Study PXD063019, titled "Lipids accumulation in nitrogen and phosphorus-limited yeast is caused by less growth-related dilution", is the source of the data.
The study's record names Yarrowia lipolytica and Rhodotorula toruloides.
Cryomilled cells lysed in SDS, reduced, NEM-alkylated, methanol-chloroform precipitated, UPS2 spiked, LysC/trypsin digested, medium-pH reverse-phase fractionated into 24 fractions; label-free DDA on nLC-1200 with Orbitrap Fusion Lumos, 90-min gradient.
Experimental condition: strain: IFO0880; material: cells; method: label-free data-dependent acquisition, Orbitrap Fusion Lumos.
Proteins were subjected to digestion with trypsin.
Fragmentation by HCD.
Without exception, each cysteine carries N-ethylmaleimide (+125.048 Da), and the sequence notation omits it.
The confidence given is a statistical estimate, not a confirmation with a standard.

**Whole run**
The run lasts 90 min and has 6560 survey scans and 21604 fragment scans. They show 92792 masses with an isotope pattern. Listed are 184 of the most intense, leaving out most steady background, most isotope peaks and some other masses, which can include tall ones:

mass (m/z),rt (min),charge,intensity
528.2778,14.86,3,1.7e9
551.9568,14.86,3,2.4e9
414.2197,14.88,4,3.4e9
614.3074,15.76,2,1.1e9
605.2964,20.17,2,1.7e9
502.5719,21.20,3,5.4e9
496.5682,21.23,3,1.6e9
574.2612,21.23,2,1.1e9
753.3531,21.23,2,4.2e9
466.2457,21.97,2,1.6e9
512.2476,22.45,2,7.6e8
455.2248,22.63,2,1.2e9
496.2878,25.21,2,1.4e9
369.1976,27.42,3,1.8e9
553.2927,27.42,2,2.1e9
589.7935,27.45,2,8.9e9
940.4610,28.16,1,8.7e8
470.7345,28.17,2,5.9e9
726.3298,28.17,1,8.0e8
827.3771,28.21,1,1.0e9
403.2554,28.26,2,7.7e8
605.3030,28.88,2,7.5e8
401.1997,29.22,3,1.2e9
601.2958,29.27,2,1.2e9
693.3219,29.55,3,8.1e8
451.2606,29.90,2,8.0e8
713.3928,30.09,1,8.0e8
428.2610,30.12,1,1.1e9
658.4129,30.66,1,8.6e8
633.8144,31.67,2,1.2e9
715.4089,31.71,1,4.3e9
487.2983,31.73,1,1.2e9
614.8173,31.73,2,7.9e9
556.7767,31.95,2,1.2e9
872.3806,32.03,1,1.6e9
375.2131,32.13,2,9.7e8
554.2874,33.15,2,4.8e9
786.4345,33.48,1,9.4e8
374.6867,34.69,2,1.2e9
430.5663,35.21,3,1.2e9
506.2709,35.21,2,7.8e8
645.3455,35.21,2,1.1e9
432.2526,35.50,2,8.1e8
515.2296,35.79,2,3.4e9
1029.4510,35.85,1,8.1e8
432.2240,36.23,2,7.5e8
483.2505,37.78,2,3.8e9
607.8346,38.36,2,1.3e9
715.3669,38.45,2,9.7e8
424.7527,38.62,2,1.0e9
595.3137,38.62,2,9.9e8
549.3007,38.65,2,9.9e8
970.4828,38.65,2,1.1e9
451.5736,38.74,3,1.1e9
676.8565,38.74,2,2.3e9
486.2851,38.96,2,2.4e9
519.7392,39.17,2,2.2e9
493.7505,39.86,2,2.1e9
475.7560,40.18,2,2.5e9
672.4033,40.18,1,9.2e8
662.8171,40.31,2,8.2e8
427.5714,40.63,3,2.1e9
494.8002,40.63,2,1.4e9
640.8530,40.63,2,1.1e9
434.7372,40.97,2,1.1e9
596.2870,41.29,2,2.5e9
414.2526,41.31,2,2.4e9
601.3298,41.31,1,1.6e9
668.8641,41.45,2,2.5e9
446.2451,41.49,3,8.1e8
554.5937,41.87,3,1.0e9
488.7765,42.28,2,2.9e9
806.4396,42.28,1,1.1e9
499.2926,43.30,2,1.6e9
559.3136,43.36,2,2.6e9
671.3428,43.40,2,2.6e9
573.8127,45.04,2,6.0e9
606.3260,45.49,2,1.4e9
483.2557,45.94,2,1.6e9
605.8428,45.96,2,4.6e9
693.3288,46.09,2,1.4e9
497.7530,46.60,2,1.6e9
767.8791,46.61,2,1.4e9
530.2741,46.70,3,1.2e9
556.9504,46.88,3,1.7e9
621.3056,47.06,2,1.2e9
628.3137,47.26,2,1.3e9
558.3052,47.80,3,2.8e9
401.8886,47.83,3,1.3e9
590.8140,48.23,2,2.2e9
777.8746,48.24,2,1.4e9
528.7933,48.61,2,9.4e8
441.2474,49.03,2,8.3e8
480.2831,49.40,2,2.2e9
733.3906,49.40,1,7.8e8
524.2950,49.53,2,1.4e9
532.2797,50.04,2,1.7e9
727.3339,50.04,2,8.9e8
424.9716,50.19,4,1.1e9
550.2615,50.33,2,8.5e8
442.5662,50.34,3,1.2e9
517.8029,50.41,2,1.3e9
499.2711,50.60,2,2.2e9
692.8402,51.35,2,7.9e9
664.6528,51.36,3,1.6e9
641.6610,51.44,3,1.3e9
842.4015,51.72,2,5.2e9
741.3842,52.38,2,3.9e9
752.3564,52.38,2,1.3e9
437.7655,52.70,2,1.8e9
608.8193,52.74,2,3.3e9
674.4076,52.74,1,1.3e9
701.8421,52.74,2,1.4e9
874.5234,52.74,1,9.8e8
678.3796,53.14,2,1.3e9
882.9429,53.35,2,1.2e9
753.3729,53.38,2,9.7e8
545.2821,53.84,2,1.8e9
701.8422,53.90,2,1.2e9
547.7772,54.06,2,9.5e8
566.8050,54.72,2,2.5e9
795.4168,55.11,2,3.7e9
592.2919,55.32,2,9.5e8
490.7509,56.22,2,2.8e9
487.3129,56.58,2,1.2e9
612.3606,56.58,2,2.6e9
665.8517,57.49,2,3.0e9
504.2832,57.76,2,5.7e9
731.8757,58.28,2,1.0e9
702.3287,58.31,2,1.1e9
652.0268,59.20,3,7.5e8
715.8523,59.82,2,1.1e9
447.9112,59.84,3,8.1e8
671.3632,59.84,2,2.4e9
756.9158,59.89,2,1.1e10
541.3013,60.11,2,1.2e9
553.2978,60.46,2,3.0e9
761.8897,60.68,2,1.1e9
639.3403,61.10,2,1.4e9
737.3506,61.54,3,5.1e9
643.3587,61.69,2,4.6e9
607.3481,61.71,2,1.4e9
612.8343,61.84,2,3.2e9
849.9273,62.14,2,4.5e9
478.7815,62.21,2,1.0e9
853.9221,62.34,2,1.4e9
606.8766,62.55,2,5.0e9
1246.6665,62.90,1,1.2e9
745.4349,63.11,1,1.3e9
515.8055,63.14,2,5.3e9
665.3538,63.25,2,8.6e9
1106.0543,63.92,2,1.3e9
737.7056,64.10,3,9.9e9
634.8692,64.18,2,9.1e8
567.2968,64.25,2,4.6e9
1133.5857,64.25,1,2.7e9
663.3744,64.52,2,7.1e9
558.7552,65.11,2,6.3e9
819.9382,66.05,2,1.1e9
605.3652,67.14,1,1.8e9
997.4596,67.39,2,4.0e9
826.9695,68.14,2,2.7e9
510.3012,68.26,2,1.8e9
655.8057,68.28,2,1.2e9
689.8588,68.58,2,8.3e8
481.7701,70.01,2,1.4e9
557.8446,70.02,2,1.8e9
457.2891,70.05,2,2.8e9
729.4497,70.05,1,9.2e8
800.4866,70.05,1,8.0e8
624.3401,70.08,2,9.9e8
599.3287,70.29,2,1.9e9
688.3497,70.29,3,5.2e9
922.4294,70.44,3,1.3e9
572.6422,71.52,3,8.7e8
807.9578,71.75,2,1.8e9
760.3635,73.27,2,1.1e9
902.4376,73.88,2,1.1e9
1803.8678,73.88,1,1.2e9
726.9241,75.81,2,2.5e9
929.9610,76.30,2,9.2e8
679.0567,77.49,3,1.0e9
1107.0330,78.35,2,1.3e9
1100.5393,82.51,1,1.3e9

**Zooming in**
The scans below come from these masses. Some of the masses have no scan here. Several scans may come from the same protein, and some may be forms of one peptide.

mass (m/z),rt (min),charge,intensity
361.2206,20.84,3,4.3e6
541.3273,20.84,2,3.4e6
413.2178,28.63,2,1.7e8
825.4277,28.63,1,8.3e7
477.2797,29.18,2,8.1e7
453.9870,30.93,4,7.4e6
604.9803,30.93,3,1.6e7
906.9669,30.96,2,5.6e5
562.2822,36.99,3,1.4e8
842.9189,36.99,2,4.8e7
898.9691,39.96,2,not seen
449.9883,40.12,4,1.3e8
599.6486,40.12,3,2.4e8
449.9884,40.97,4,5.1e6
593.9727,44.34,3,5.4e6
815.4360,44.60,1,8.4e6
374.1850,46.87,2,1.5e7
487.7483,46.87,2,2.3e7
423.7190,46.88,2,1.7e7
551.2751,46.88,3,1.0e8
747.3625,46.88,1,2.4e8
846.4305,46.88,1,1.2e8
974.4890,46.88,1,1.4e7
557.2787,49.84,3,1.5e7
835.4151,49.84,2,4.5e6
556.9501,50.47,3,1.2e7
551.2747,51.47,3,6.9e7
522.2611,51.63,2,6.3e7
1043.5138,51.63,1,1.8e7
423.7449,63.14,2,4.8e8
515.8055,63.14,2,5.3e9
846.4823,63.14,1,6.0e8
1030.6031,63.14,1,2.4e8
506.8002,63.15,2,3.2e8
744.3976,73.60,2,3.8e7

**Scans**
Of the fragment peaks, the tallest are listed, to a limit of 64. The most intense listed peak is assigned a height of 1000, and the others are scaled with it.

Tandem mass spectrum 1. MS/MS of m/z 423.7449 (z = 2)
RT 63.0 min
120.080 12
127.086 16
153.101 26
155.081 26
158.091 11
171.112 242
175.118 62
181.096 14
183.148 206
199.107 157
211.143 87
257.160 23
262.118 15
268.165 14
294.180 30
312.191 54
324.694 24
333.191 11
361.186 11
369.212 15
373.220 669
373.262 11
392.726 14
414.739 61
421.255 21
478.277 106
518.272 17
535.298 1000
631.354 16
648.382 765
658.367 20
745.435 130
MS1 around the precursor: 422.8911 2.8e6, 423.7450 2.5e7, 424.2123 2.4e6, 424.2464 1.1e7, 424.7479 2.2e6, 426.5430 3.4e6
Potential peptides:
#1 TPLGGFVR [99%]
What each peak is: {"imm(F)": 120.08, "y1-17": 158.09, "a2": 171.11, "y1": 175.12, "b2-18": 181.10, "internal PL-28": 183.15, "b2": 199.11, "internal PL": 211.14, "y2-17": 257.16, "internal GGF": 262.12, "internal PLG": 268.17, "b3-18": 294.18, "b3": 312.19, "y6^2": 324.69, "internal GGFV": 361.19, "b4": 369.21, "y7^2": 373.22, "precursor-18^2": 414.74, "y3": 421.26, "y4": 478.28, "y5-17": 518.27, "y5": 535.30, "y6-17": 631.35, "y6": 648.38, "y7": 745.44}

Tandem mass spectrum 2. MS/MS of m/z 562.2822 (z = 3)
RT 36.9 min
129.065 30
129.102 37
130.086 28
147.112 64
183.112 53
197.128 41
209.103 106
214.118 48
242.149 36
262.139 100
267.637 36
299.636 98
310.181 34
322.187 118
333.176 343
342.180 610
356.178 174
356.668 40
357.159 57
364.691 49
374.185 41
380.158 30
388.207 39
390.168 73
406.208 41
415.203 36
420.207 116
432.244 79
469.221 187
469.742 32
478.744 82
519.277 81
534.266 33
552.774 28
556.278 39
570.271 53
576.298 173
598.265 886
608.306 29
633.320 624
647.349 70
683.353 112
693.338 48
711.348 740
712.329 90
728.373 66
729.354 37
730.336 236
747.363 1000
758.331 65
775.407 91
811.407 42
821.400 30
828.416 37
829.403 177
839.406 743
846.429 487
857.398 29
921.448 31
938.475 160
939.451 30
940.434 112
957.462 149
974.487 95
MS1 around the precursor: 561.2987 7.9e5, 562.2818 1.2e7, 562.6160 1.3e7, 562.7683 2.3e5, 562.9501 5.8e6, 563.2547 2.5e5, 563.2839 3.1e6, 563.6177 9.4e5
Potential peptides:
#1 AHLM(+15.99)EIQVNGGSVADK [99%]
What each peak is: {"y1-18": 129.10, "y1-17": 130.09, "y1": 147.11, "b2": 209.10, "internal VN": 214.12, "internal IQ": 242.15, "y2": 262.14, "b5^2": 299.64, "b3": 322.19, "y3": 333.18, "b6^2": 356.18, "y8^2": 374.19, "internal LM(+15.99)E": 390.17, "y9-17^2": 415.20, "b7^2": 420.21, "y4": 432.24, "b4": 469.22, "b8^2": 469.74, "y10-18^2": 478.74, "y5": 519.28, "b5-64": 534.27, "precursor-18^3": 556.28, "a5": 570.27, "y6": 576.30, "b5": 598.27, "y7": 633.32, "b6-64": 647.35, "a6": 683.35, "b6-18": 693.34, "b6": 711.35, "y8-18": 729.35, "y8-17": 730.34, "y8": 747.36, "b7-64": 775.41, "a7": 811.41, "b7-18": 821.40, "y9-18": 828.42, "y9-17": 829.40, "b7": 839.41, "y9": 846.43, "b8-17": 921.45, "b8": 938.48, "y10-17": 957.46, "y10": 974.49}

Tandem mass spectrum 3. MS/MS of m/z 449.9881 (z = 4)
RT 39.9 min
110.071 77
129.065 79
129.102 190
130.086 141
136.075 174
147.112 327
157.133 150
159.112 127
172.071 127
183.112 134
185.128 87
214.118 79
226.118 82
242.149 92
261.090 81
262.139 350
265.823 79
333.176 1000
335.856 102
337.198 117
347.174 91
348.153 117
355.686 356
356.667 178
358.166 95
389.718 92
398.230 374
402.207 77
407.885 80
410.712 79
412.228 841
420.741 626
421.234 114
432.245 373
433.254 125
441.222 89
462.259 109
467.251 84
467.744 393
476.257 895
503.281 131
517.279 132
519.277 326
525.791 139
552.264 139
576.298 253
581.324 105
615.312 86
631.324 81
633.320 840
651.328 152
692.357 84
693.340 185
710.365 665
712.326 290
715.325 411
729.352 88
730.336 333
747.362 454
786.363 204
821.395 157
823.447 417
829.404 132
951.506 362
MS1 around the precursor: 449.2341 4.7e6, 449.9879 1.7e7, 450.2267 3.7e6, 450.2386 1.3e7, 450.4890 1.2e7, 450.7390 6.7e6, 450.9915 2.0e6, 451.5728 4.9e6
Relative to scan 2, the neutral mass is about 112.10 Da heavier. The peaks in common include scan 2's y1, y2, y3, y4, y5, y6, y7 and y8. Shifted by that mass, divided by the ion's charge: scan 2's b4 to 581.32 (b5 here), b5 to 710.37 (b6 here), b5^2 to 355.69 (b6^2 here), b6 to 823.45 (b7 here), b6^2 to 412.23 (b7^2 here).
Potential peptides:
#1 KAHLMEIQVNGGSVADK [99%]
What each peak is: {"imm(H)": 110.07, "y1-18": 129.10, "y1-17": 130.09, "y1": 147.11, "internal NG": 172.07, "b2-17": 183.11, "internal VN": 214.12, "internal IQ": 242.15, "internal ME": 261.09, "y2": 262.14, "y3": 333.18, "b3": 337.20, "b6-17^2": 347.17, "b6^2": 355.69, "b11^3": 407.89, "b7^2": 412.23, "y4": 432.25, "b4-17": 433.25, "b8-18^2": 467.25, "b8-17^2": 467.74, "b8^2": 476.26, "b9-17^2": 517.28, "y5": 519.28, "b9^2": 525.79, "y6": 576.30, "b5": 581.32, "y7-18": 615.31, "b12-17^2": 631.32, "y7": 633.32, "b6-18": 692.36, "b6-17": 693.34, "b6": 710.37, "y8-18": 729.35, "y8-17": 730.34, "y8": 747.36, "b7": 823.45, "y9-17": 829.40, "b8": 951.51}

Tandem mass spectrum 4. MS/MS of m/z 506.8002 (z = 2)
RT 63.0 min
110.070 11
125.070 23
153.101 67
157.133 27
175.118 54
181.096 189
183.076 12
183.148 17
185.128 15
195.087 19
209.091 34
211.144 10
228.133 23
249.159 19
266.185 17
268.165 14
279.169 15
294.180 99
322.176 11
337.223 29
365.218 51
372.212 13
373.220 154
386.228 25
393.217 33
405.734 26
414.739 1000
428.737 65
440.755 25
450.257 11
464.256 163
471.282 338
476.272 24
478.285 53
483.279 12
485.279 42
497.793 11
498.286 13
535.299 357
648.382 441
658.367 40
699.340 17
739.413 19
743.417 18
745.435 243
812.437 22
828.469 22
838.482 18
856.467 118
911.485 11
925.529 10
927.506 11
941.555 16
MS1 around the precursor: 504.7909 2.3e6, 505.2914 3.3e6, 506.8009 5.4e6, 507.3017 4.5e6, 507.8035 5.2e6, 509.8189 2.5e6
Compared with scan 1, this peptide measures about 166.11 Da heavier. The two peak together, so the shorter may have broken off the longer in the ion source. Shared peaks include that scan's y1, y5, y6, y7 and y7^2. Shifted by that mass: that scan's b2 to 365.22 (b4 here).
Potential peptides:
#1 AIT(-18.01)PLGGFVR [90%]
What each peak is: {"internal T(-18.01)P-28": 153.10, "a2": 157.13, "y1": 175.12, "internal T(-18.01)P": 181.10, "internal PL-28": 183.15, "b2": 185.13, "internal PL": 211.14, "internal LGG": 228.13, "b3": 268.17, "internal IT(-18.01)P": 294.18, "a4": 337.22, "b4": 365.22, "y7^2": 373.22, "y8-18^2": 405.73, "y8^2": 414.74, "y9^2": 471.28, "precursor-18^2": 497.79, "precursor-17^2": 498.29, "y5": 535.30, "y6": 648.38, "b8": 739.41, "y7": 745.44, "y8": 828.47, "b9": 838.48, "y9": 941.56}

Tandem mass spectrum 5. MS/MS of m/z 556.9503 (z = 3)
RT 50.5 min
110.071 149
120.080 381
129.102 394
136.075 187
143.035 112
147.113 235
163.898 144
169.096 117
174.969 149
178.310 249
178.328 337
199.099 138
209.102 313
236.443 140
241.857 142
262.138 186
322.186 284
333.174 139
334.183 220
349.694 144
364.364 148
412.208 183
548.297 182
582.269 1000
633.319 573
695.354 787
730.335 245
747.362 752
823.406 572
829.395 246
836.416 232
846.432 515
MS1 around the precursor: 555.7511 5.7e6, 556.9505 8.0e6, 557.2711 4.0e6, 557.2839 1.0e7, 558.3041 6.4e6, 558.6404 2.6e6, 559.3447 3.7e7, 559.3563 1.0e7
Against scan 2, the neutral mass is about 16.00 Da lighter. The peaks in common include that scan's b2, b3, y1, y2, y3, y7, y8 and y9. Shifted by that mass, divided by the ion's charge: scan 2's b5 to 582.27, b6 to 695.35, b7 to 823.41, b7^2 to 412.21.
Potential peptides:
#1 AHLMEIQVNGGSVADK [99%]
What each peak is: {"imm(H)": 110.07, "y1-18": 129.10, "y1": 147.11, "b2": 209.10, "y2": 262.14, "b3": 322.19, "y3": 333.17, "b7^2": 412.21, "b5": 582.27, "y7": 633.32, "b6": 695.35, "y8-17": 730.34, "y8": 747.36, "b7": 823.41, "y9-17": 829.40, "y9": 846.43}

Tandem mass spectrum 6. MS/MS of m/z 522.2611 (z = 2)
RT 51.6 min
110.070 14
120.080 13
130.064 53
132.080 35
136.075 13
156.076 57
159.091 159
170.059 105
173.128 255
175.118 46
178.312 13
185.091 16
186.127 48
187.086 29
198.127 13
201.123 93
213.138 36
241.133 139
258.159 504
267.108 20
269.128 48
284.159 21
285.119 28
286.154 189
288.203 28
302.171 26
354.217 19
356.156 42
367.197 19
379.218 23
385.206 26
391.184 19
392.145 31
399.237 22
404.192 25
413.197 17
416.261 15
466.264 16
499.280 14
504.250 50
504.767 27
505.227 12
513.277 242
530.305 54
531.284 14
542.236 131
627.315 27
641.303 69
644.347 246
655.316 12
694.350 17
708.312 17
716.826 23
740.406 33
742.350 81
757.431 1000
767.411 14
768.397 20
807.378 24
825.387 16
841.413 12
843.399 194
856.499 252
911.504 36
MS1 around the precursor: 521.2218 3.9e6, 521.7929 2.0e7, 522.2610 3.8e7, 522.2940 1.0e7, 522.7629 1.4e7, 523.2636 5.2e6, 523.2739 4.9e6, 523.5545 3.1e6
Potential peptides:
#1 SLTTVWAEH [99%]
What each peak is: {"imm(H)": 110.07, "y1": 156.08, "imm(W)": 159.09, "a2": 173.13, "b2": 201.12, "y2-18": 267.11, "b3-18": 284.16, "y2": 285.12, "b3": 302.17, "y3": 356.16, "b4-18": 385.21, "y7-18^2": 413.20, "y4": 542.24, "y5": 641.30, "y6": 742.35, "y7-18": 825.39, "y7": 843.40}

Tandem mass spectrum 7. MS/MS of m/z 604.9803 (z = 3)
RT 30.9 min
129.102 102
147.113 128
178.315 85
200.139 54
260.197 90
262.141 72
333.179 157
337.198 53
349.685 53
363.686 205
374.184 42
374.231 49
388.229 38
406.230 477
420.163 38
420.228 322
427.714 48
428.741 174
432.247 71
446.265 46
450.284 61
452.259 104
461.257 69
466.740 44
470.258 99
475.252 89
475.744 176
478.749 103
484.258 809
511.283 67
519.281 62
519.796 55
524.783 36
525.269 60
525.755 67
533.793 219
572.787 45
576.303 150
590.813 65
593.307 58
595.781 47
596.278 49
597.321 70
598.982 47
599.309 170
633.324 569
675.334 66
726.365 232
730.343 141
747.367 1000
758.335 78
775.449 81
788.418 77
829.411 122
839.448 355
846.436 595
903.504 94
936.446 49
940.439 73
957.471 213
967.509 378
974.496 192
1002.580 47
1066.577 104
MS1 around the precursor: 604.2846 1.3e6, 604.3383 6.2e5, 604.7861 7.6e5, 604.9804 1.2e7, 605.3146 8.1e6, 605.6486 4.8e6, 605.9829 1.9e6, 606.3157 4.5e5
Relative to scan 3, the neutral mass is about 16.00 Da heavier. The peaks in common include that scan's y1, y2, y3, y4, y5, y6, y7 and y8. Moved by the same mass, divided by the ion's charge: that scan's b5 to 597.32, b6 to 726.37, b6^2 to 363.69, b7 to 839.45, b7^2 to 420.23.
Potential peptides:
#1 KAHLM(+15.99)EIQVNGGSVADK [99%]
What each peak is: {"y1-18": 129.10, "y1": 147.11, "b2": 200.14, "y2": 262.14, "y3": 333.18, "b3": 337.20, "b6^2": 363.69, "y8^2": 374.18, "b7^2": 420.23, "y4": 432.25, "b4": 450.28, "b8-18^2": 475.25, "b8-17^2": 475.74, "y10-18^2": 478.75, "b8^2": 484.26, "y5": 519.28, "b9-18^2": 524.78, "b9^2": 533.79, "y6": 576.30, "b10^2": 590.81, "b5": 597.32, "precursor-18^3": 598.98, "precursor-17^3": 599.31, "y7": 633.32, "b6": 726.37, "y8-17": 730.34, "y8": 747.37, "b7-64": 775.45, "y9-17": 829.41, "b7": 839.45, "y9": 846.44, "b8-64": 903.50, "y10-17": 957.47, "b8": 967.51, "y10": 974.50, "b9-64": 1002.58, "b9": 1066.58}

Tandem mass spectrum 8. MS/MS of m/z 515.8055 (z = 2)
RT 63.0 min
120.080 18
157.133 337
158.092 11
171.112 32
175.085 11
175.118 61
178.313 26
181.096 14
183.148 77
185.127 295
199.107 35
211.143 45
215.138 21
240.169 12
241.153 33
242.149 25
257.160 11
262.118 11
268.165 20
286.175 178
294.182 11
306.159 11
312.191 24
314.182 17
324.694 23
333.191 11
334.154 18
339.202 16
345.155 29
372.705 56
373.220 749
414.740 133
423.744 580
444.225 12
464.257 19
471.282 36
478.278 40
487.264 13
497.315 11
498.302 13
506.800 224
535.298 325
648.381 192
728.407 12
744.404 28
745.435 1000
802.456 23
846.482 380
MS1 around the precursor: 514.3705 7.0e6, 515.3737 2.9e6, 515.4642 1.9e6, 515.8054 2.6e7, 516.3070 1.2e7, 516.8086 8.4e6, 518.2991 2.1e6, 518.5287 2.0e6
Compared with scan 4, this peptide measures about 18.01 Da heavier. The peaks in common include scan 4's b2, y1, y5, y6, y7 and y7^2. Shifted by that mass, divided by the ion's charge: that scan's b3 to 286.18, y8 to 846.48, y8^2 to 423.74.
Potential peptides:
#1 AITPLGGFVR [99%]
What each peak is: {"imm(F)": 120.08, "a2": 157.13, "y1-17": 158.09, "internal LG": 171.11, "y1": 175.12, "internal TP-18": 181.10, "internal PL-28": 183.15, "b2": 185.13, "internal TP": 199.11, "internal PL": 211.14, "internal IT": 215.14, "y2-17": 257.16, "internal GGF": 262.12, "b3-18": 268.17, "b3": 286.18, "internal ITP-18": 294.18, "internal ITP": 312.19, "y6^2": 324.69, "y7^2": 373.22, "y8-18^2": 414.74, "y8^2": 423.74, "y9-18^2": 471.28, "y4": 478.28, "precursor-18^2": 506.80, "y5": 535.30, "y6": 648.38, "y7-17": 728.41, "y7": 745.44, "y8": 846.48}

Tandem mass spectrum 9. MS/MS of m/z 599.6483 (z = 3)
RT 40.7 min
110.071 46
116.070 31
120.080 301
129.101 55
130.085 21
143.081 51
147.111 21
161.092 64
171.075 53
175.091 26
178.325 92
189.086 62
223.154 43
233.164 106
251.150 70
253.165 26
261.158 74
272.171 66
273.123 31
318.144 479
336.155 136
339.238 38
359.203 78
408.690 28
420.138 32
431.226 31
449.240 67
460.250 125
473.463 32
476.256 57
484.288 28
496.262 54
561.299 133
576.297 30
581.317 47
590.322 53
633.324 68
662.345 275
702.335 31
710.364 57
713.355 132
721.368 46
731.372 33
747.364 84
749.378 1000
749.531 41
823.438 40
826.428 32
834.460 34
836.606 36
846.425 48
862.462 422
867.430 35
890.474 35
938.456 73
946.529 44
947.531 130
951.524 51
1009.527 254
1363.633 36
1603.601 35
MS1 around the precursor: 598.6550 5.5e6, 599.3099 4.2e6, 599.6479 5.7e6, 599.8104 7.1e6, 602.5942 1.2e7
Same neutral mass as scan 3, in a different charge state. The peaks in common include that scan's b6, b7, b8, b8^2, y1, y6, y7 and y8.
Potential peptides:
#1 KAHLMEIQVNGGSVADK [90%]
What each peak is: {"imm(H)": 110.07, "y1-18": 129.10, "y1-17": 130.09, "y1": 147.11, "b8^2": 476.26, "y6": 576.30, "b5": 581.32, "y7": 633.32, "b6": 710.36, "y8": 747.36, "b7": 823.44, "y9": 846.43, "b8": 951.52}

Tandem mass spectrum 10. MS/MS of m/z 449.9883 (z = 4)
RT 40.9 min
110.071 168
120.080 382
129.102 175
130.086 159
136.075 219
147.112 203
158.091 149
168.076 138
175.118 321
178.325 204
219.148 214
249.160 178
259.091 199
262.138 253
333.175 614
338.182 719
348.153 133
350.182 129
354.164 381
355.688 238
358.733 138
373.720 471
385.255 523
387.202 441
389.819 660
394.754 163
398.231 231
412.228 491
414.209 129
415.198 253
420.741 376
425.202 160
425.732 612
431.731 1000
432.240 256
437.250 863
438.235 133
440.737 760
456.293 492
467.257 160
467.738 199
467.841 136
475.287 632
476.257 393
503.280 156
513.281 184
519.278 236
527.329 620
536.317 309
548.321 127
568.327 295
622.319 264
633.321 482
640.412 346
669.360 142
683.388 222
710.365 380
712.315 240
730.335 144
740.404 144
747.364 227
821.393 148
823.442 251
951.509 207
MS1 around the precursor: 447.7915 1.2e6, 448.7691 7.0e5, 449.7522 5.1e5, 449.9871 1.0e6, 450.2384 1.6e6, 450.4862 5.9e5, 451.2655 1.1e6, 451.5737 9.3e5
The same precursor as scan 3. The peaks in common include scan 3's b8^2, y1, y2, y3, y4, y5, y7 and y8.
Potential peptides:
#1 KAHLMEIQVNGGSVADK [99%]
What each peak is: {"imm(H)": 110.07, "y1-18": 129.10, "y1-17": 130.09, "y1": 147.11, "y2": 262.14, "y3": 333.18, "b6^2": 355.69, "b7^2": 412.23, "y9-17^2": 415.20, "y4": 432.24, "b8-18^2": 467.26, "b8-17^2": 467.74, "b8^2": 476.26, "y5": 519.28, "y7": 633.32, "b6": 710.37, "y8-17": 730.34, "y8": 747.36, "b7": 823.44, "b8": 951.51}

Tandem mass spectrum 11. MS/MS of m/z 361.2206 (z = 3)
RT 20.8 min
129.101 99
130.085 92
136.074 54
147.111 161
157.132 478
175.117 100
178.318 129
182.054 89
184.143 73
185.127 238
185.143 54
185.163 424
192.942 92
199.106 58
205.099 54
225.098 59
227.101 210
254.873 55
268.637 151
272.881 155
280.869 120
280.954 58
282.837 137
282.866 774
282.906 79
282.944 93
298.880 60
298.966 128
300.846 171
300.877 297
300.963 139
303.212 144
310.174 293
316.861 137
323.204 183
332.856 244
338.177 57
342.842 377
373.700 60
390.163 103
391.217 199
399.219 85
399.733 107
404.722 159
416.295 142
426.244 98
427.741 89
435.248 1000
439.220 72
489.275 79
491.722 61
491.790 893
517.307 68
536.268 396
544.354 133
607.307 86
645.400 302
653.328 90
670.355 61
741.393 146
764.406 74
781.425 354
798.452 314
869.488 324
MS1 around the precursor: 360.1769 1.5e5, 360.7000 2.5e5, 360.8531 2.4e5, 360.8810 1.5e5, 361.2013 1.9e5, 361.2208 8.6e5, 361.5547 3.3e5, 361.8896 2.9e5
Potential peptides:
#1 VLAH(+15.99)TQIRK [90%]
What each peak is: {"y1-18": 129.10, "y1-17": 130.09, "y1": 147.11, "internal LA-28": 157.13, "internal LA": 185.13, "a2": 185.16, "internal AH(+15.99)": 225.10, "y2": 303.21, "y5^2": 323.20, "internal LAH(+15.99)": 338.18, "y6-17^2": 391.22, "y6^2": 399.73, "y3": 416.30, "y7-18^2": 426.24, "y7^2": 435.25, "y8^2": 491.79, "y4": 544.35, "y5": 645.40, "y6-17": 781.43, "y6": 798.45, "y7": 869.49}

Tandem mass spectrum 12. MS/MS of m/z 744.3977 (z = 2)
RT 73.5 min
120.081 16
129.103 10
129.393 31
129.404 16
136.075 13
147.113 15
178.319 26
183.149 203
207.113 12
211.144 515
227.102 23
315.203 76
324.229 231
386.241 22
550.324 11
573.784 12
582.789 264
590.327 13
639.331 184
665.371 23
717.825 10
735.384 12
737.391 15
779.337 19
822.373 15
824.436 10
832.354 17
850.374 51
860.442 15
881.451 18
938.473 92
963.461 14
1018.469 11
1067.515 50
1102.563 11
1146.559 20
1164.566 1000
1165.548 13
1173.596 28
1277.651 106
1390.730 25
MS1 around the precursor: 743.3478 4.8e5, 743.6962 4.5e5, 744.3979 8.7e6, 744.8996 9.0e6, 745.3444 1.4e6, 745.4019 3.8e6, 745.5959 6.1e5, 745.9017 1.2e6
Potential peptides:
#1 PLLPEGGSFGFAPAK [90%]
What each peak is: {"imm(F)": 120.08, "y1-18": 129.10, "y1": 147.11, "a2": 183.15, "b2": 211.14, "internal PE": 227.10, "y3": 315.20, "b3": 324.23, "y4": 386.24, "b5": 550.32, "y12-18^2": 573.78, "y12^2": 582.79, "y6": 590.33, "y13^2": 639.33, "y7": 737.39, "y8": 824.44, "y9": 881.45, "y10": 938.47, "y11": 1067.52, "b11": 1102.56, "y12-18": 1146.56, "y12": 1164.57, "b12": 1173.60, "y13": 1277.65, "y14": 1390.73}

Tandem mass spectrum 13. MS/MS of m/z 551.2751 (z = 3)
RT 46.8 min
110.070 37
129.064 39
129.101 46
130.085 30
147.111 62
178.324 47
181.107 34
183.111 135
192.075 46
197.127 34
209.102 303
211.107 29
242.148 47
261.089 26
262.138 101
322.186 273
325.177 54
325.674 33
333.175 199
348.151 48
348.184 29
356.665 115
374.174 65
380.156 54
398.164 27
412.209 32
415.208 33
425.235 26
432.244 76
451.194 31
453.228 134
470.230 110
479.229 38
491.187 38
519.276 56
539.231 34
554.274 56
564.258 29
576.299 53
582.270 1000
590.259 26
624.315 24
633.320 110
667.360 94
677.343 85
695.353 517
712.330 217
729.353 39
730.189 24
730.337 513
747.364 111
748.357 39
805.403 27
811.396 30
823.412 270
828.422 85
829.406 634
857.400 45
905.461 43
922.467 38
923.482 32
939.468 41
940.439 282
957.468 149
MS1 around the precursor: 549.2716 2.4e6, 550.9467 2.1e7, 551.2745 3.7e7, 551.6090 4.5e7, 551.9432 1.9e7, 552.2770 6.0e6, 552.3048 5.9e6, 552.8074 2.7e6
Relative to scan 5, the neutral mass is about 17.03 Da lighter. Recurring here: scan 5's b5, b6, b7, b7^2, y1, y2, y3 and y7. Shifted by that mass: scan 5's y8 to 730.34, y9 to 829.41.
Potential peptides:
#1 AHLMEIQVN(-17.03)GGSVADK [70%]
What each peak is: {"imm(H)": 110.07, "y1-18": 129.10, "y1-17": 130.09, "y1": 147.11, "a2": 181.11, "b2": 209.10, "internal IQ": 242.15, "internal ME": 261.09, "y2": 262.14, "b3": 322.19, "y3": 333.18, "b6^2": 348.18, "y8-18^2": 356.67, "internal LME": 374.17, "b7^2": 412.21, "y9^2": 415.21, "a4": 425.24, "y4": 432.24, "b4": 453.23, "y10-18^2": 470.23, "y10^2": 479.23, "y5": 519.28, "a5": 554.27, "b5-18": 564.26, "y6": 576.30, "b5": 582.27, "y7": 633.32, "a6": 667.36, "b6-18": 677.34, "b6": 695.35, "y8-18": 712.33, "y8": 730.34, "b7-18": 805.40, "y9-18": 811.40, "b7": 823.41, "y9": 829.41, "b8-17": 905.46, "b8": 922.47, "y10-17": 940.44, "y10": 957.47}

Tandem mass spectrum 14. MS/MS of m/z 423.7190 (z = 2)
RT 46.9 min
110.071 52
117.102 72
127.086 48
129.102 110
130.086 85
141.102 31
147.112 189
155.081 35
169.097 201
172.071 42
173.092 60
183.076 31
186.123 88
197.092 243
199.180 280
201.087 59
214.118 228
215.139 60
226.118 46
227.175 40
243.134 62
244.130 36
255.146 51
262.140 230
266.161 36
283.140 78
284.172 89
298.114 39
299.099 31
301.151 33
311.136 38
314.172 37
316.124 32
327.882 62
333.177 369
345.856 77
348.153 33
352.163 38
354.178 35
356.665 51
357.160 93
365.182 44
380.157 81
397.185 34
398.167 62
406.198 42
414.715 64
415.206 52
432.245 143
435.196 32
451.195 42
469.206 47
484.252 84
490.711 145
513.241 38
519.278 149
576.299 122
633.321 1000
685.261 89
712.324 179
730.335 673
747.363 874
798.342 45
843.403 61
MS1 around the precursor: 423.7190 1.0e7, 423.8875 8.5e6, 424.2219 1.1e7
Relative to scan 5, the neutral mass is about 822.41 Da lighter. Shared peaks include that scan's y1, y2, y3, y7 and y8.
Potential peptides:
#1 VNGGSVADK [99%]
What each peak is: {"y1-18": 129.10, "y1-17": 130.09, "y1": 147.11, "internal NG": 172.07, "a2": 186.12, "b2-17": 197.09, "b2": 214.12, "y2-18": 244.13, "y2": 262.14, "internal GGSV": 301.15, "b4-17": 311.14, "internal NGGS": 316.12, "y3": 333.18, "y8-18^2": 365.18, "b5-18": 397.19, "b5-17": 398.17, "precursor-18^2": 414.72, "precursor-17^2": 415.21, "y4": 432.25, "y5": 519.28, "y6": 576.30, "y7": 633.32, "y8-17": 730.34, "y8": 747.36}

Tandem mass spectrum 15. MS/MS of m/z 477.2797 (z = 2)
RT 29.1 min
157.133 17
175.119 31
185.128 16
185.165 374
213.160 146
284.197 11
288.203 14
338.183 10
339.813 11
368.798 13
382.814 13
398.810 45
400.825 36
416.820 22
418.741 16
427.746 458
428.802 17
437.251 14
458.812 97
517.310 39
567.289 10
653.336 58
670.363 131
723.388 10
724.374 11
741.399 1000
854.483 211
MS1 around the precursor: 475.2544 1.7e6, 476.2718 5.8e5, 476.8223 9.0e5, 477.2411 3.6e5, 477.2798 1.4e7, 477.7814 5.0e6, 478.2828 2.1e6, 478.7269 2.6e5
Against scan 11, the neutral mass is about 128.10 Da lighter. Moved by the same mass: that scan's y2 to 175.12 (y1 here), y3 to 288.20 (y2 here), y5 to 517.31 (y4 here), y6 to 670.36 (y5 here), y7 to 741.40 (y6 here).
Potential peptides:
#1 VLAH(+15.99)TQIR [90%]
What each peak is: {"internal LA-28": 157.13, "y1": 175.12, "internal LA": 185.13, "a2": 185.17, "b2": 213.16, "b3": 284.20, "y2": 288.20, "internal LAH(+15.99)": 338.18, "y7-18^2": 418.74, "y7^2": 427.75, "b4": 437.25, "y4": 517.31, "y5-17": 653.34, "y5": 670.36, "y6-18": 723.39, "y6-17": 724.37, "y6": 741.40, "y7": 854.48}

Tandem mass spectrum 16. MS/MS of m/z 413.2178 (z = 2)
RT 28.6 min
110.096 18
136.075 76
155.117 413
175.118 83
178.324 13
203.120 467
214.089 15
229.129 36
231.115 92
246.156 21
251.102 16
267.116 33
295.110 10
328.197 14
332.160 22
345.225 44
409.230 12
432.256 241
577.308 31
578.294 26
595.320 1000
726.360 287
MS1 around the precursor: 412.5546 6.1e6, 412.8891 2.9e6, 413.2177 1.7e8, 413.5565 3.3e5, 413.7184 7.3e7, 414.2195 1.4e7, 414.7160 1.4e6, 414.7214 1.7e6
Potential peptides:
#1 VMYSVAR [99%]
What each peak is: {"imm(Y)": 136.08, "y1": 175.12, "a2": 203.12, "y2-17": 229.13, "b2": 231.12, "y2": 246.16, "internal YS": 251.10, "internal MY-28": 267.12, "internal MY": 295.11, "y3-17": 328.20, "y3": 345.23, "y4": 432.26, "y5-18": 577.31, "y5-17": 578.29, "y5": 595.32, "y6": 726.36}

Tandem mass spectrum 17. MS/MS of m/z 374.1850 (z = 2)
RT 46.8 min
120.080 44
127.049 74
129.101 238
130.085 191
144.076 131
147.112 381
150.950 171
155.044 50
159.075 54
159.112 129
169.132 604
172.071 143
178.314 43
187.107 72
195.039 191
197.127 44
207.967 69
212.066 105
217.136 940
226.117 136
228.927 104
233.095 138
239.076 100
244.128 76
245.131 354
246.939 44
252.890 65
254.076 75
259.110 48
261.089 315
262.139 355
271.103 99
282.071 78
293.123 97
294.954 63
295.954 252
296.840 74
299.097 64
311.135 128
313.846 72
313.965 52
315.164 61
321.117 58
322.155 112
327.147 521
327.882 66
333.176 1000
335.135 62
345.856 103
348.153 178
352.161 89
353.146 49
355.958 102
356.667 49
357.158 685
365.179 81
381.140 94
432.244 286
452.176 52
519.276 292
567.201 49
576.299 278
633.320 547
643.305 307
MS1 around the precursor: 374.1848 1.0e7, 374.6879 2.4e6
Compared with scan 14, the neutral mass is about 99.07 Da lighter. The two peak together, so the shorter may have broken off the longer in the ion source. The peaks in common include scan 14's y1, y2, y3, y4, y5, y6 and y7.
Potential peptides:
#1 NGGSVADK [99%]
What each peak is: {"y1-18": 129.10, "y1-17": 130.09, "a2": 144.08, "y1": 147.11, "b2-17": 155.04, "b2": 172.07, "b3-17": 212.07, "y2-18": 244.13, "y2": 262.14, "b4-17": 299.10, "y3-18": 315.16, "y3": 333.18, "precursor-18^2": 365.18, "y4": 432.24, "y5": 519.28, "y6": 576.30, "y7": 633.32}

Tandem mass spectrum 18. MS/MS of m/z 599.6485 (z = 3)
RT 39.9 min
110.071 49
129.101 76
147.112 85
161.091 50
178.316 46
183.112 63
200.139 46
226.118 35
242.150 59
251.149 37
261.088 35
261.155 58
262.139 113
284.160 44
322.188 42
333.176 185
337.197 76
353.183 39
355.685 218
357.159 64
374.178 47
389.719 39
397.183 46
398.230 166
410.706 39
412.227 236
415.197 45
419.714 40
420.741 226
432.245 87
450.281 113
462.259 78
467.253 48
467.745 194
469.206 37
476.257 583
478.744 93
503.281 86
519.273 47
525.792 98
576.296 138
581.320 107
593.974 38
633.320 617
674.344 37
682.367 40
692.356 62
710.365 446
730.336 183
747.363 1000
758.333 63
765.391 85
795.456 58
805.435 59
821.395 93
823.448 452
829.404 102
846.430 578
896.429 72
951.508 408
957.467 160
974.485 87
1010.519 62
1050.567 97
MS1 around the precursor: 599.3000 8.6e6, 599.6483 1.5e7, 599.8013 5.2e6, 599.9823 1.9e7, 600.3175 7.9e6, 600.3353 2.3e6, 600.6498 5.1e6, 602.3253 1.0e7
The same neutral mass as scan 3, in a different charge state and at about the same time. The peaks in common include scan 3's y1, y2, y3, y4, y5, y6, y7 and y8.
Potential peptides:
#1 KAHLMEIQVNGGSVADK [99%]
What each peak is: {"imm(H)": 110.07, "y1-18": 129.10, "y1": 147.11, "b2-17": 183.11, "b2": 200.14, "internal IQ": 242.15, "internal HL": 251.15, "internal ME": 261.09, "y2": 262.14, "internal AHL": 322.19, "y3": 333.18, "b3": 337.20, "b6^2": 355.69, "b7^2": 412.23, "y4": 432.25, "b4": 450.28, "b8-18^2": 467.25, "b8-17^2": 467.75, "b8^2": 476.26, "y10-18^2": 478.74, "y5": 519.27, "b9^2": 525.79, "y6": 576.30, "b5": 581.32, "precursor-17^3": 593.97, "y7": 633.32, "a6": 682.37, "b6-18": 692.36, "b6": 710.37, "y8-17": 730.34, "y8": 747.36, "a7": 795.46, "b7-18": 805.44, "b7": 823.45, "y9-17": 829.40, "y9": 846.43, "b8": 951.51, "y10-17": 957.47, "y10": 974.49, "b9": 1050.57}

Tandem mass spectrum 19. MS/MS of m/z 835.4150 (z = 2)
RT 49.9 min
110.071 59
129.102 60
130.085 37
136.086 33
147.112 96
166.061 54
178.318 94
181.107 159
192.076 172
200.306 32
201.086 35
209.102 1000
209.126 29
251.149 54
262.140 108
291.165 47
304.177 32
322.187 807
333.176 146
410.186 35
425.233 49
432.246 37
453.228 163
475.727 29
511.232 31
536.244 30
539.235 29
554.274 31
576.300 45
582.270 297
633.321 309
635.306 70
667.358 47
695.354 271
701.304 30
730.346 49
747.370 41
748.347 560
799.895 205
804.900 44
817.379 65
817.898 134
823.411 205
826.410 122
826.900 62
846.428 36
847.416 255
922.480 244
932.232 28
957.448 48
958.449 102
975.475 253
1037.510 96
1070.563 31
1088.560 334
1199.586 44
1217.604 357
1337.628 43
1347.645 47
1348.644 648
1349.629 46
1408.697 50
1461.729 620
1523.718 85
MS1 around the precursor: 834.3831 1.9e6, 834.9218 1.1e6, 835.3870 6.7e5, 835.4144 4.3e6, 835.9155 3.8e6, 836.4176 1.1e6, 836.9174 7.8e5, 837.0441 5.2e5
Against scan 5, the neutral mass is about 0.99 Da heavier. Shared peaks include that scan's b3, b5, b6, b7, y1, y2, y3 and y7. Shifted by that mass: that scan's y8 to 748.35, y9 to 847.42.
Potential peptides:
#1 AHLMEIQVN(+0.98)GGSVADK [99%]
What each peak is: {"imm(H)": 110.07, "y1-18": 129.10, "y1-17": 130.09, "y1": 147.11, "a2": 181.11, "b2": 209.10, "internal HL": 251.15, "y2": 262.14, "b3-18": 304.18, "b3": 322.19, "y3": 333.18, "a4": 425.23, "y4": 432.25, "b4": 453.23, "internal HLME": 511.23, "a5": 554.27, "y6": 576.30, "b5": 582.27, "y7": 633.32, "a6": 667.36, "b6": 695.35, "y8": 748.35, "y15^2": 799.90, "b7": 823.41, "precursor-18^2": 826.41, "precursor-17^2": 826.90, "y9": 847.42, "b8": 922.48, "y10-17": 958.45, "y10": 975.48, "b9": 1037.51, "y11": 1088.56, "y12-18": 1199.59, "y12": 1217.60, "y13": 1348.64, "b14": 1408.70, "y14": 1461.73, "b15": 1523.72}

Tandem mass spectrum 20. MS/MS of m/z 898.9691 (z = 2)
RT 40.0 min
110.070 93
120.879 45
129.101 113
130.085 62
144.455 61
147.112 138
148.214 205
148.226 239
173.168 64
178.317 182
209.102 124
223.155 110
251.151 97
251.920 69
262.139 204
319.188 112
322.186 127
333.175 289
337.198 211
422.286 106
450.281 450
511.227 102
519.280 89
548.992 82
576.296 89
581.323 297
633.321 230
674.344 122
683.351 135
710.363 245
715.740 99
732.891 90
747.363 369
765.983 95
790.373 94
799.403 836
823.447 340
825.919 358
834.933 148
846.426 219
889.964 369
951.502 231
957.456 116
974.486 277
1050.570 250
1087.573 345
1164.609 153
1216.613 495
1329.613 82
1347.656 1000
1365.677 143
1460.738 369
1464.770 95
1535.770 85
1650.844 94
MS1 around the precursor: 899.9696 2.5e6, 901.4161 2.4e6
The same neutral mass as scan 18, at another charge and at about the same time. Recurring here: scan 18's y2, y3, y5, y6, y7, y8, y9 and y10.
Potential peptides:
#1 KAHLMEIQVNGGSVADK [99%]
What each peak is: {"imm(H)": 110.07, "y1-18": 129.10, "y1-17": 130.09, "y1": 147.11, "internal AH": 209.10, "internal HL-28": 223.16, "internal HL": 251.15, "y2": 262.14, "b3-18": 319.19, "internal AHL": 322.19, "y3": 333.18, "b3": 337.20, "a4": 422.29, "b4": 450.28, "y5": 519.28, "y6": 576.30, "b5": 581.32, "y7": 633.32, "y13^2": 674.34, "b13^2": 683.35, "b6": 710.36, "b14^2": 732.89, "y8": 747.36, "y15^2": 799.40, "b7": 823.45, "b16^2": 825.92, "y16^2": 834.93, "y9": 846.43, "precursor-18^2": 889.96, "b8": 951.50, "y10-17": 957.46, "y10": 974.49, "b9": 1050.57, "y11": 1087.57, "b10": 1164.61, "y12": 1216.61, "y13": 1347.66, "b13": 1365.68, "y14": 1460.74, "b14": 1464.77, "b15": 1535.77, "b16": 1650.84}

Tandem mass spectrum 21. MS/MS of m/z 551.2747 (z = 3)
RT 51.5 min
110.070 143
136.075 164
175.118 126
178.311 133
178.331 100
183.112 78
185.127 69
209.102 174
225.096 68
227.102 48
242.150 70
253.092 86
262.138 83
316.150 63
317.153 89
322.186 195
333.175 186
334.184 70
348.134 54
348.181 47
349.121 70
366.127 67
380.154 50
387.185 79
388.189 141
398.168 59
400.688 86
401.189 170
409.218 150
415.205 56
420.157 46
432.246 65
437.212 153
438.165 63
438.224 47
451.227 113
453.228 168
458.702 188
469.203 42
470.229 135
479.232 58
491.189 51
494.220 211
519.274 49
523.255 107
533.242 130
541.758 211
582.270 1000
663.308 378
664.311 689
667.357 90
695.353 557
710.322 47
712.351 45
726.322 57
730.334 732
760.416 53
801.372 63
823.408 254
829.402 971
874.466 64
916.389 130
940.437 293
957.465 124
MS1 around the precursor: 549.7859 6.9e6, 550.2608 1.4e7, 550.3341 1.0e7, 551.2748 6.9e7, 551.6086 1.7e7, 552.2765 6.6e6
Compared with scan 5, this peptide measures about 17.03 Da lighter. Recurring here: scan 5's b2, b3, b5, b6, b7, y2 and y3. Moved by the same mass: scan 5's y8 to 730.33, y9 to 829.40.
Potential peptides:
#1 AHLMEIQVN(-17.03)GGSVADK [70%]
What each peak is: {"imm(H)": 110.07, "b2": 209.10, "internal IQ": 242.15, "y2": 262.14, "y3-17": 316.15, "b3": 322.19, "y3": 333.18, "b6^2": 348.18, "y9^2": 415.21, "y4": 432.25, "b4": 453.23, "y10-18^2": 470.23, "y10^2": 479.23, "y5": 519.27, "b5": 582.27, "a6": 667.36, "b6": 695.35, "y8": 730.33, "b7": 823.41, "y9": 829.40, "y10-17": 940.44, "y10": 957.47}

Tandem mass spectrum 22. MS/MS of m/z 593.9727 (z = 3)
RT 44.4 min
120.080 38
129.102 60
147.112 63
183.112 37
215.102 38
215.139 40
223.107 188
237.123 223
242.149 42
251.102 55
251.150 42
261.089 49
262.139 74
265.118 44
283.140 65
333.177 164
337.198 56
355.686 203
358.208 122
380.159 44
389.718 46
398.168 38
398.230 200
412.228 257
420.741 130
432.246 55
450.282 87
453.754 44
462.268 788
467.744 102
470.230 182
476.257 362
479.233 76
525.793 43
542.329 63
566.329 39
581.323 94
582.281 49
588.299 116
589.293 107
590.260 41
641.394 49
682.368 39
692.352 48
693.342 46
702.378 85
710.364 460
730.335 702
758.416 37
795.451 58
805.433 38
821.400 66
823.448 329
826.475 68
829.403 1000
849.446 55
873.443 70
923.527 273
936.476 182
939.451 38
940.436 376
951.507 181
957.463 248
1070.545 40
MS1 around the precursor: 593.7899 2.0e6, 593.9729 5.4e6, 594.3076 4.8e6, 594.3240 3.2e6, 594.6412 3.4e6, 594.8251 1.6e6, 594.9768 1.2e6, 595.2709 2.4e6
Compared with scan 9, the neutral mass is about 17.03 Da lighter. Recurring here: scan 9's b5, b6, b7, b8, b8^2 and y1. Shifted by that mass: scan 9's y8 to 730.34, y9 to 829.40.
Potential peptides:
#1 KAHLMEIQVN(-17.03)GGSVADK [70%]
What each peak is: {"y1-18": 129.10, "y1": 147.11, "b2-17": 183.11, "internal IQ": 242.15, "internal HL": 251.15, "internal ME": 261.09, "y2": 262.14, "y3": 333.18, "b3": 337.20, "b6^2": 355.69, "b7^2": 412.23, "y4": 432.25, "b4": 450.28, "b8-17^2": 467.74, "y10-18^2": 470.23, "b8^2": 476.26, "y10^2": 479.23, "b9^2": 525.79, "b5": 581.32, "precursor-17^3": 588.30, "a6": 682.37, "b6-18": 692.35, "b6-17": 693.34, "b6": 710.36, "y8": 730.34, "a7": 795.45, "b7-18": 805.43, "b7": 823.45, "y9": 829.40, "y10-18": 939.45, "y10-17": 940.44, "b8": 951.51, "y10": 957.46, "y11": 1070.55}

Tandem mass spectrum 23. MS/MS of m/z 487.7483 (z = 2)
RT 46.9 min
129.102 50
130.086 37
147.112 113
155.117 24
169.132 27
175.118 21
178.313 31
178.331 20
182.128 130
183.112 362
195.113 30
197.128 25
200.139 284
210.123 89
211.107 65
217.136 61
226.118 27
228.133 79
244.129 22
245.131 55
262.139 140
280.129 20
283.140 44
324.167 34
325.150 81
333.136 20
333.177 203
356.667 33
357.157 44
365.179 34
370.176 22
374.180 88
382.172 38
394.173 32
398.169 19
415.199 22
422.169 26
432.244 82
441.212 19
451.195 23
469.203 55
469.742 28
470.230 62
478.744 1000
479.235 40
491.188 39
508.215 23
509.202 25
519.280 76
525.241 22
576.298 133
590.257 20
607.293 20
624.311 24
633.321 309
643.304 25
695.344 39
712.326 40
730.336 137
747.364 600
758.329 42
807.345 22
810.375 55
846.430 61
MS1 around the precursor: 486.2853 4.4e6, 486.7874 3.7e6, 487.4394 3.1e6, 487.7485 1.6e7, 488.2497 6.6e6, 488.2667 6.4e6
Relative to scan 14, this peptide measures about 128.06 Da heavier. The two peak together, so the shorter may have broken off the longer in the ion source. Recurring here: that scan's y1, y2, y3, y4, y5, y6, y7 and y8.
Potential peptides:
#1 QVNGGSVADK [99%]
What each peak is: {"y1-18": 129.10, "y1-17": 130.09, "y1": 147.11, "a2": 200.14, "b2-18": 210.12, "b2-17": 211.11, "b2": 228.13, "y2-18": 244.13, "y2": 262.14, "b3-18": 324.17, "b3-17": 325.15, "y3": 333.18, "y8-18^2": 365.18, "y8^2": 374.18, "b4-17": 382.17, "y4": 432.24, "precursor-18^2": 478.74, "precursor-17^2": 479.24, "y5": 519.28, "b6-18": 525.24, "y6": 576.30, "b7-18": 624.31, "y7": 633.32, "b8-18": 695.34, "y8-17": 730.34, "y8": 747.36, "b9-18": 810.38, "y9": 846.43}

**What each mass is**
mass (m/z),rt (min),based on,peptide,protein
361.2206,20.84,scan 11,VLAH(+15.99)TQIRK,BY PROTMAP: gi|342319576|gb|EGU11523.1| 60S ribosomal protein L3 [Rhodotorula glutinis ATCC 204091] (A0A0K3CE84)
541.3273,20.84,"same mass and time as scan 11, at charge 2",VLAH(+15.99)TQIRK,BY PROTMAP: gi|342319576|gb|EGU11523.1| 60S ribosomal protein L3 [Rhodotorula glutinis ATCC 204091] (A0A0K3CE84)
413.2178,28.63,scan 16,VMYSVAR,BY PROTMAP: gi|342319576|gb|EGU11523.1| 60S ribosomal protein L3 [Rhodotorula glutinis ATCC 204091] (A0A0K3CE84)
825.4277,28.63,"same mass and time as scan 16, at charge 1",VMYSVAR,BY PROTMAP: gi|342319576|gb|EGU11523.1| 60S ribosomal protein L3 [Rhodotorula glutinis ATCC 204091] (A0A0K3CE84)
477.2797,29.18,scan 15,VLAH(+15.99)TQIR,BY PROTMAP: gi|342319576|gb|EGU11523.1| 60S ribosomal protein L3 [Rhodotorula glutinis ATCC 204091] (A0A0K3CE84)
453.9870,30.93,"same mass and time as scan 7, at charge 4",KAHLM(+15.99)EIQVNGGSVADK,BY PROTMAP: gi|342319576|gb|EGU11523.1| 60S ribosomal protein L3 [Rhodotorula glutinis ATCC 204091] (A0A0K3CE84)
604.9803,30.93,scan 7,KAHLM(+15.99)EIQVNGGSVADK,BY PROTMAP: gi|342319576|gb|EGU11523.1| 60S ribosomal protein L3 [Rhodotorula glutinis ATCC 204091] (A0A0K3CE84)
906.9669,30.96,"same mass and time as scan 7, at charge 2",KAHLM(+15.99)EIQVNGGSVADK,BY PROTMAP: gi|342319576|gb|EGU11523.1| 60S ribosomal protein L3 [Rhodotorula glutinis ATCC 204091] (A0A0K3CE84)
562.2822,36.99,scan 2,AHLM(+15.99)EIQVNGGSVADK,BY PROTMAP: gi|342319576|gb|EGU11523.1| 60S ribosomal protein L3 [Rhodotorula glutinis ATCC 204091] (A0A0K3CE84)
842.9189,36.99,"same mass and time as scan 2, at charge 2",AHLM(+15.99)EIQVNGGSVADK,BY PROTMAP: gi|342319576|gb|EGU11523.1| 60S ribosomal protein L3 [Rhodotorula glutinis ATCC 204091] (A0A0K3CE84)
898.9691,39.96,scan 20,KAHLMEIQVNGGSVADK,BY PROTMAP: gi|342319576|gb|EGU11523.1| 60S ribosomal protein L3 [Rhodotorula glutinis ATCC 204091] (A0A0K3CE84)
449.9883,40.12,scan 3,KAHLMEIQVNGGSVADK,BY PROTMAP: gi|342319576|gb|EGU11523.1| 60S ribosomal protein L3 [Rhodotorula glutinis ATCC 204091] (A0A0K3CE84)
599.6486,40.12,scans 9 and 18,KAHLMEIQVNGGSVADK,BY PROTMAP: gi|342319576|gb|EGU11523.1| 60S ribosomal protein L3 [Rhodotorula glutinis ATCC 204091] (A0A0K3CE84)
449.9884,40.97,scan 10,KAHLMEIQVNGGSVADK,BY PROTMAP: gi|342319576|gb|EGU11523.1| 60S ribosomal protein L3 [Rhodotorula glutinis ATCC 204091] (A0A0K3CE84)
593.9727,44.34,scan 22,KAHLMEIQVN(-17.03)GGSVADK (uncertain),"BY PROTMAP: gi|342319576|gb|EGU11523.1| 60S ribosomal protein L3 [Rhodotorula glutinis ATCC 204091] (A0A0K3CE84), if the peptide is right"
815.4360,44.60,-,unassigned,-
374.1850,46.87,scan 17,NGGSVADK,BY PROTMAP: gi|342319576|gb|EGU11523.1| 60S ribosomal protein L3 [Rhodotorula glutinis ATCC 204091] (A0A0K3CE84)
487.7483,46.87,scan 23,QVNGGSVADK,BY PROTMAP: gi|342319576|gb|EGU11523.1| 60S ribosomal protein L3 [Rhodotorula glutinis ATCC 204091] (A0A0K3CE84)
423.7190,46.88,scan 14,VNGGSVADK,BY PROTMAP: gi|342319576|gb|EGU11523.1| 60S ribosomal protein L3 [Rhodotorula glutinis ATCC 204091] (A0A0K3CE84)
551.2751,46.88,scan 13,AHLMEIQVN(-17.03)GGSVADK (uncertain),"BY PROTMAP: gi|342319576|gb|EGU11523.1| 60S ribosomal protein L3 [Rhodotorula glutinis ATCC 204091] (A0A0K3CE84), if the peptide is right"
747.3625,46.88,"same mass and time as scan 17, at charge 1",NGGSVADK,BY PROTMAP: gi|342319576|gb|EGU11523.1| 60S ribosomal protein L3 [Rhodotorula glutinis ATCC 204091] (A0A0K3CE84)
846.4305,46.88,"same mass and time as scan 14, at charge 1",VNGGSVADK,BY PROTMAP: gi|342319576|gb|EGU11523.1| 60S ribosomal protein L3 [Rhodotorula glutinis ATCC 204091] (A0A0K3CE84)
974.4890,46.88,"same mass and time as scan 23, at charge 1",QVNGGSVADK,BY PROTMAP: gi|342319576|gb|EGU11523.1| 60S ribosomal protein L3 [Rhodotorula glutinis ATCC 204091] (A0A0K3CE84)
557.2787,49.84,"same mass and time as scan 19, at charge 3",AHLMEIQVN(+0.98)GGSVADK,BY PROTMAP: gi|342319576|gb|EGU11523.1| 60S ribosomal protein L3 [Rhodotorula glutinis ATCC 204091] (A0A0K3CE84)
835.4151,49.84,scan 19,AHLMEIQVN(+0.98)GGSVADK,BY PROTMAP: gi|342319576|gb|EGU11523.1| 60S ribosomal protein L3 [Rhodotorula glutinis ATCC 204091] (A0A0K3CE84)
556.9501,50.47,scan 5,AHLMEIQVNGGSVADK,BY PROTMAP: gi|342319576|gb|EGU11523.1| 60S ribosomal protein L3 [Rhodotorula glutinis ATCC 204091] (A0A0K3CE84)
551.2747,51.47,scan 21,AHLMEIQVN(-17.03)GGSVADK (uncertain),"BY PROTMAP: gi|342319576|gb|EGU11523.1| 60S ribosomal protein L3 [Rhodotorula glutinis ATCC 204091] (A0A0K3CE84), if the peptide is right"
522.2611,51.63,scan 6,SLTTVWAEH,BY PROTMAP: gi|342319576|gb|EGU11523.1| 60S ribosomal protein L3 [Rhodotorula glutinis ATCC 204091] (A0A0K3CE84)
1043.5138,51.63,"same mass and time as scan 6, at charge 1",SLTTVWAEH,BY PROTMAP: gi|342319576|gb|EGU11523.1| 60S ribosomal protein L3 [Rhodotorula glutinis ATCC 204091] (A0A0K3CE84)
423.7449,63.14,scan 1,TPLGGFVR,BY PROTMAP: gi|342319576|gb|EGU11523.1| 60S ribosomal protein L3 [Rhodotorula glutinis ATCC 204091] (A0A0K3CE84)
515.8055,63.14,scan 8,AITPLGGFVR,BY PROTMAP: gi|342319576|gb|EGU11523.1| 60S ribosomal protein L3 [Rhodotorula glutinis ATCC 204091] (A0A0K3CE84)
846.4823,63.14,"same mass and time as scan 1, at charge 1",TPLGGFVR,BY PROTMAP: gi|342319576|gb|EGU11523.1| 60S ribosomal protein L3 [Rhodotorula glutinis ATCC 204091] (A0A0K3CE84)
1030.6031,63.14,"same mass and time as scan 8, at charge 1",AITPLGGFVR,BY PROTMAP: gi|342319576|gb|EGU11523.1| 60S ribosomal protein L3 [Rhodotorula glutinis ATCC 204091] (A0A0K3CE84)
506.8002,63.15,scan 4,AIT(-18.01)PLGGFVR,BY PROTMAP: gi|342319576|gb|EGU11523.1| 60S ribosomal protein L3 [Rhodotorula glutinis ATCC 204091] (A0A0K3CE84)
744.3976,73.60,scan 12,PLLPEGGSFGFAPAK,-

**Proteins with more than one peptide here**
- Scans 1, 2, 3, 4, 5, 6, 7, 8, 9, 10, 11, 14, 15, 16, 17, 18, 19, 20 and 23: 11 peptides of BY PROTMAP: gi|342319576|gb|EGU11523.1| 60S ribosomal protein L3 [Rhodotorula glutinis ATCC 204091] (FGENESH: predicted gene_6.36, A0A0K3CE84). These scans cover residues 150-158, 211-219, 226-242, 311-317 and 355-364 of its 439 residues. Scans 13, 21 and 22 may belong here too.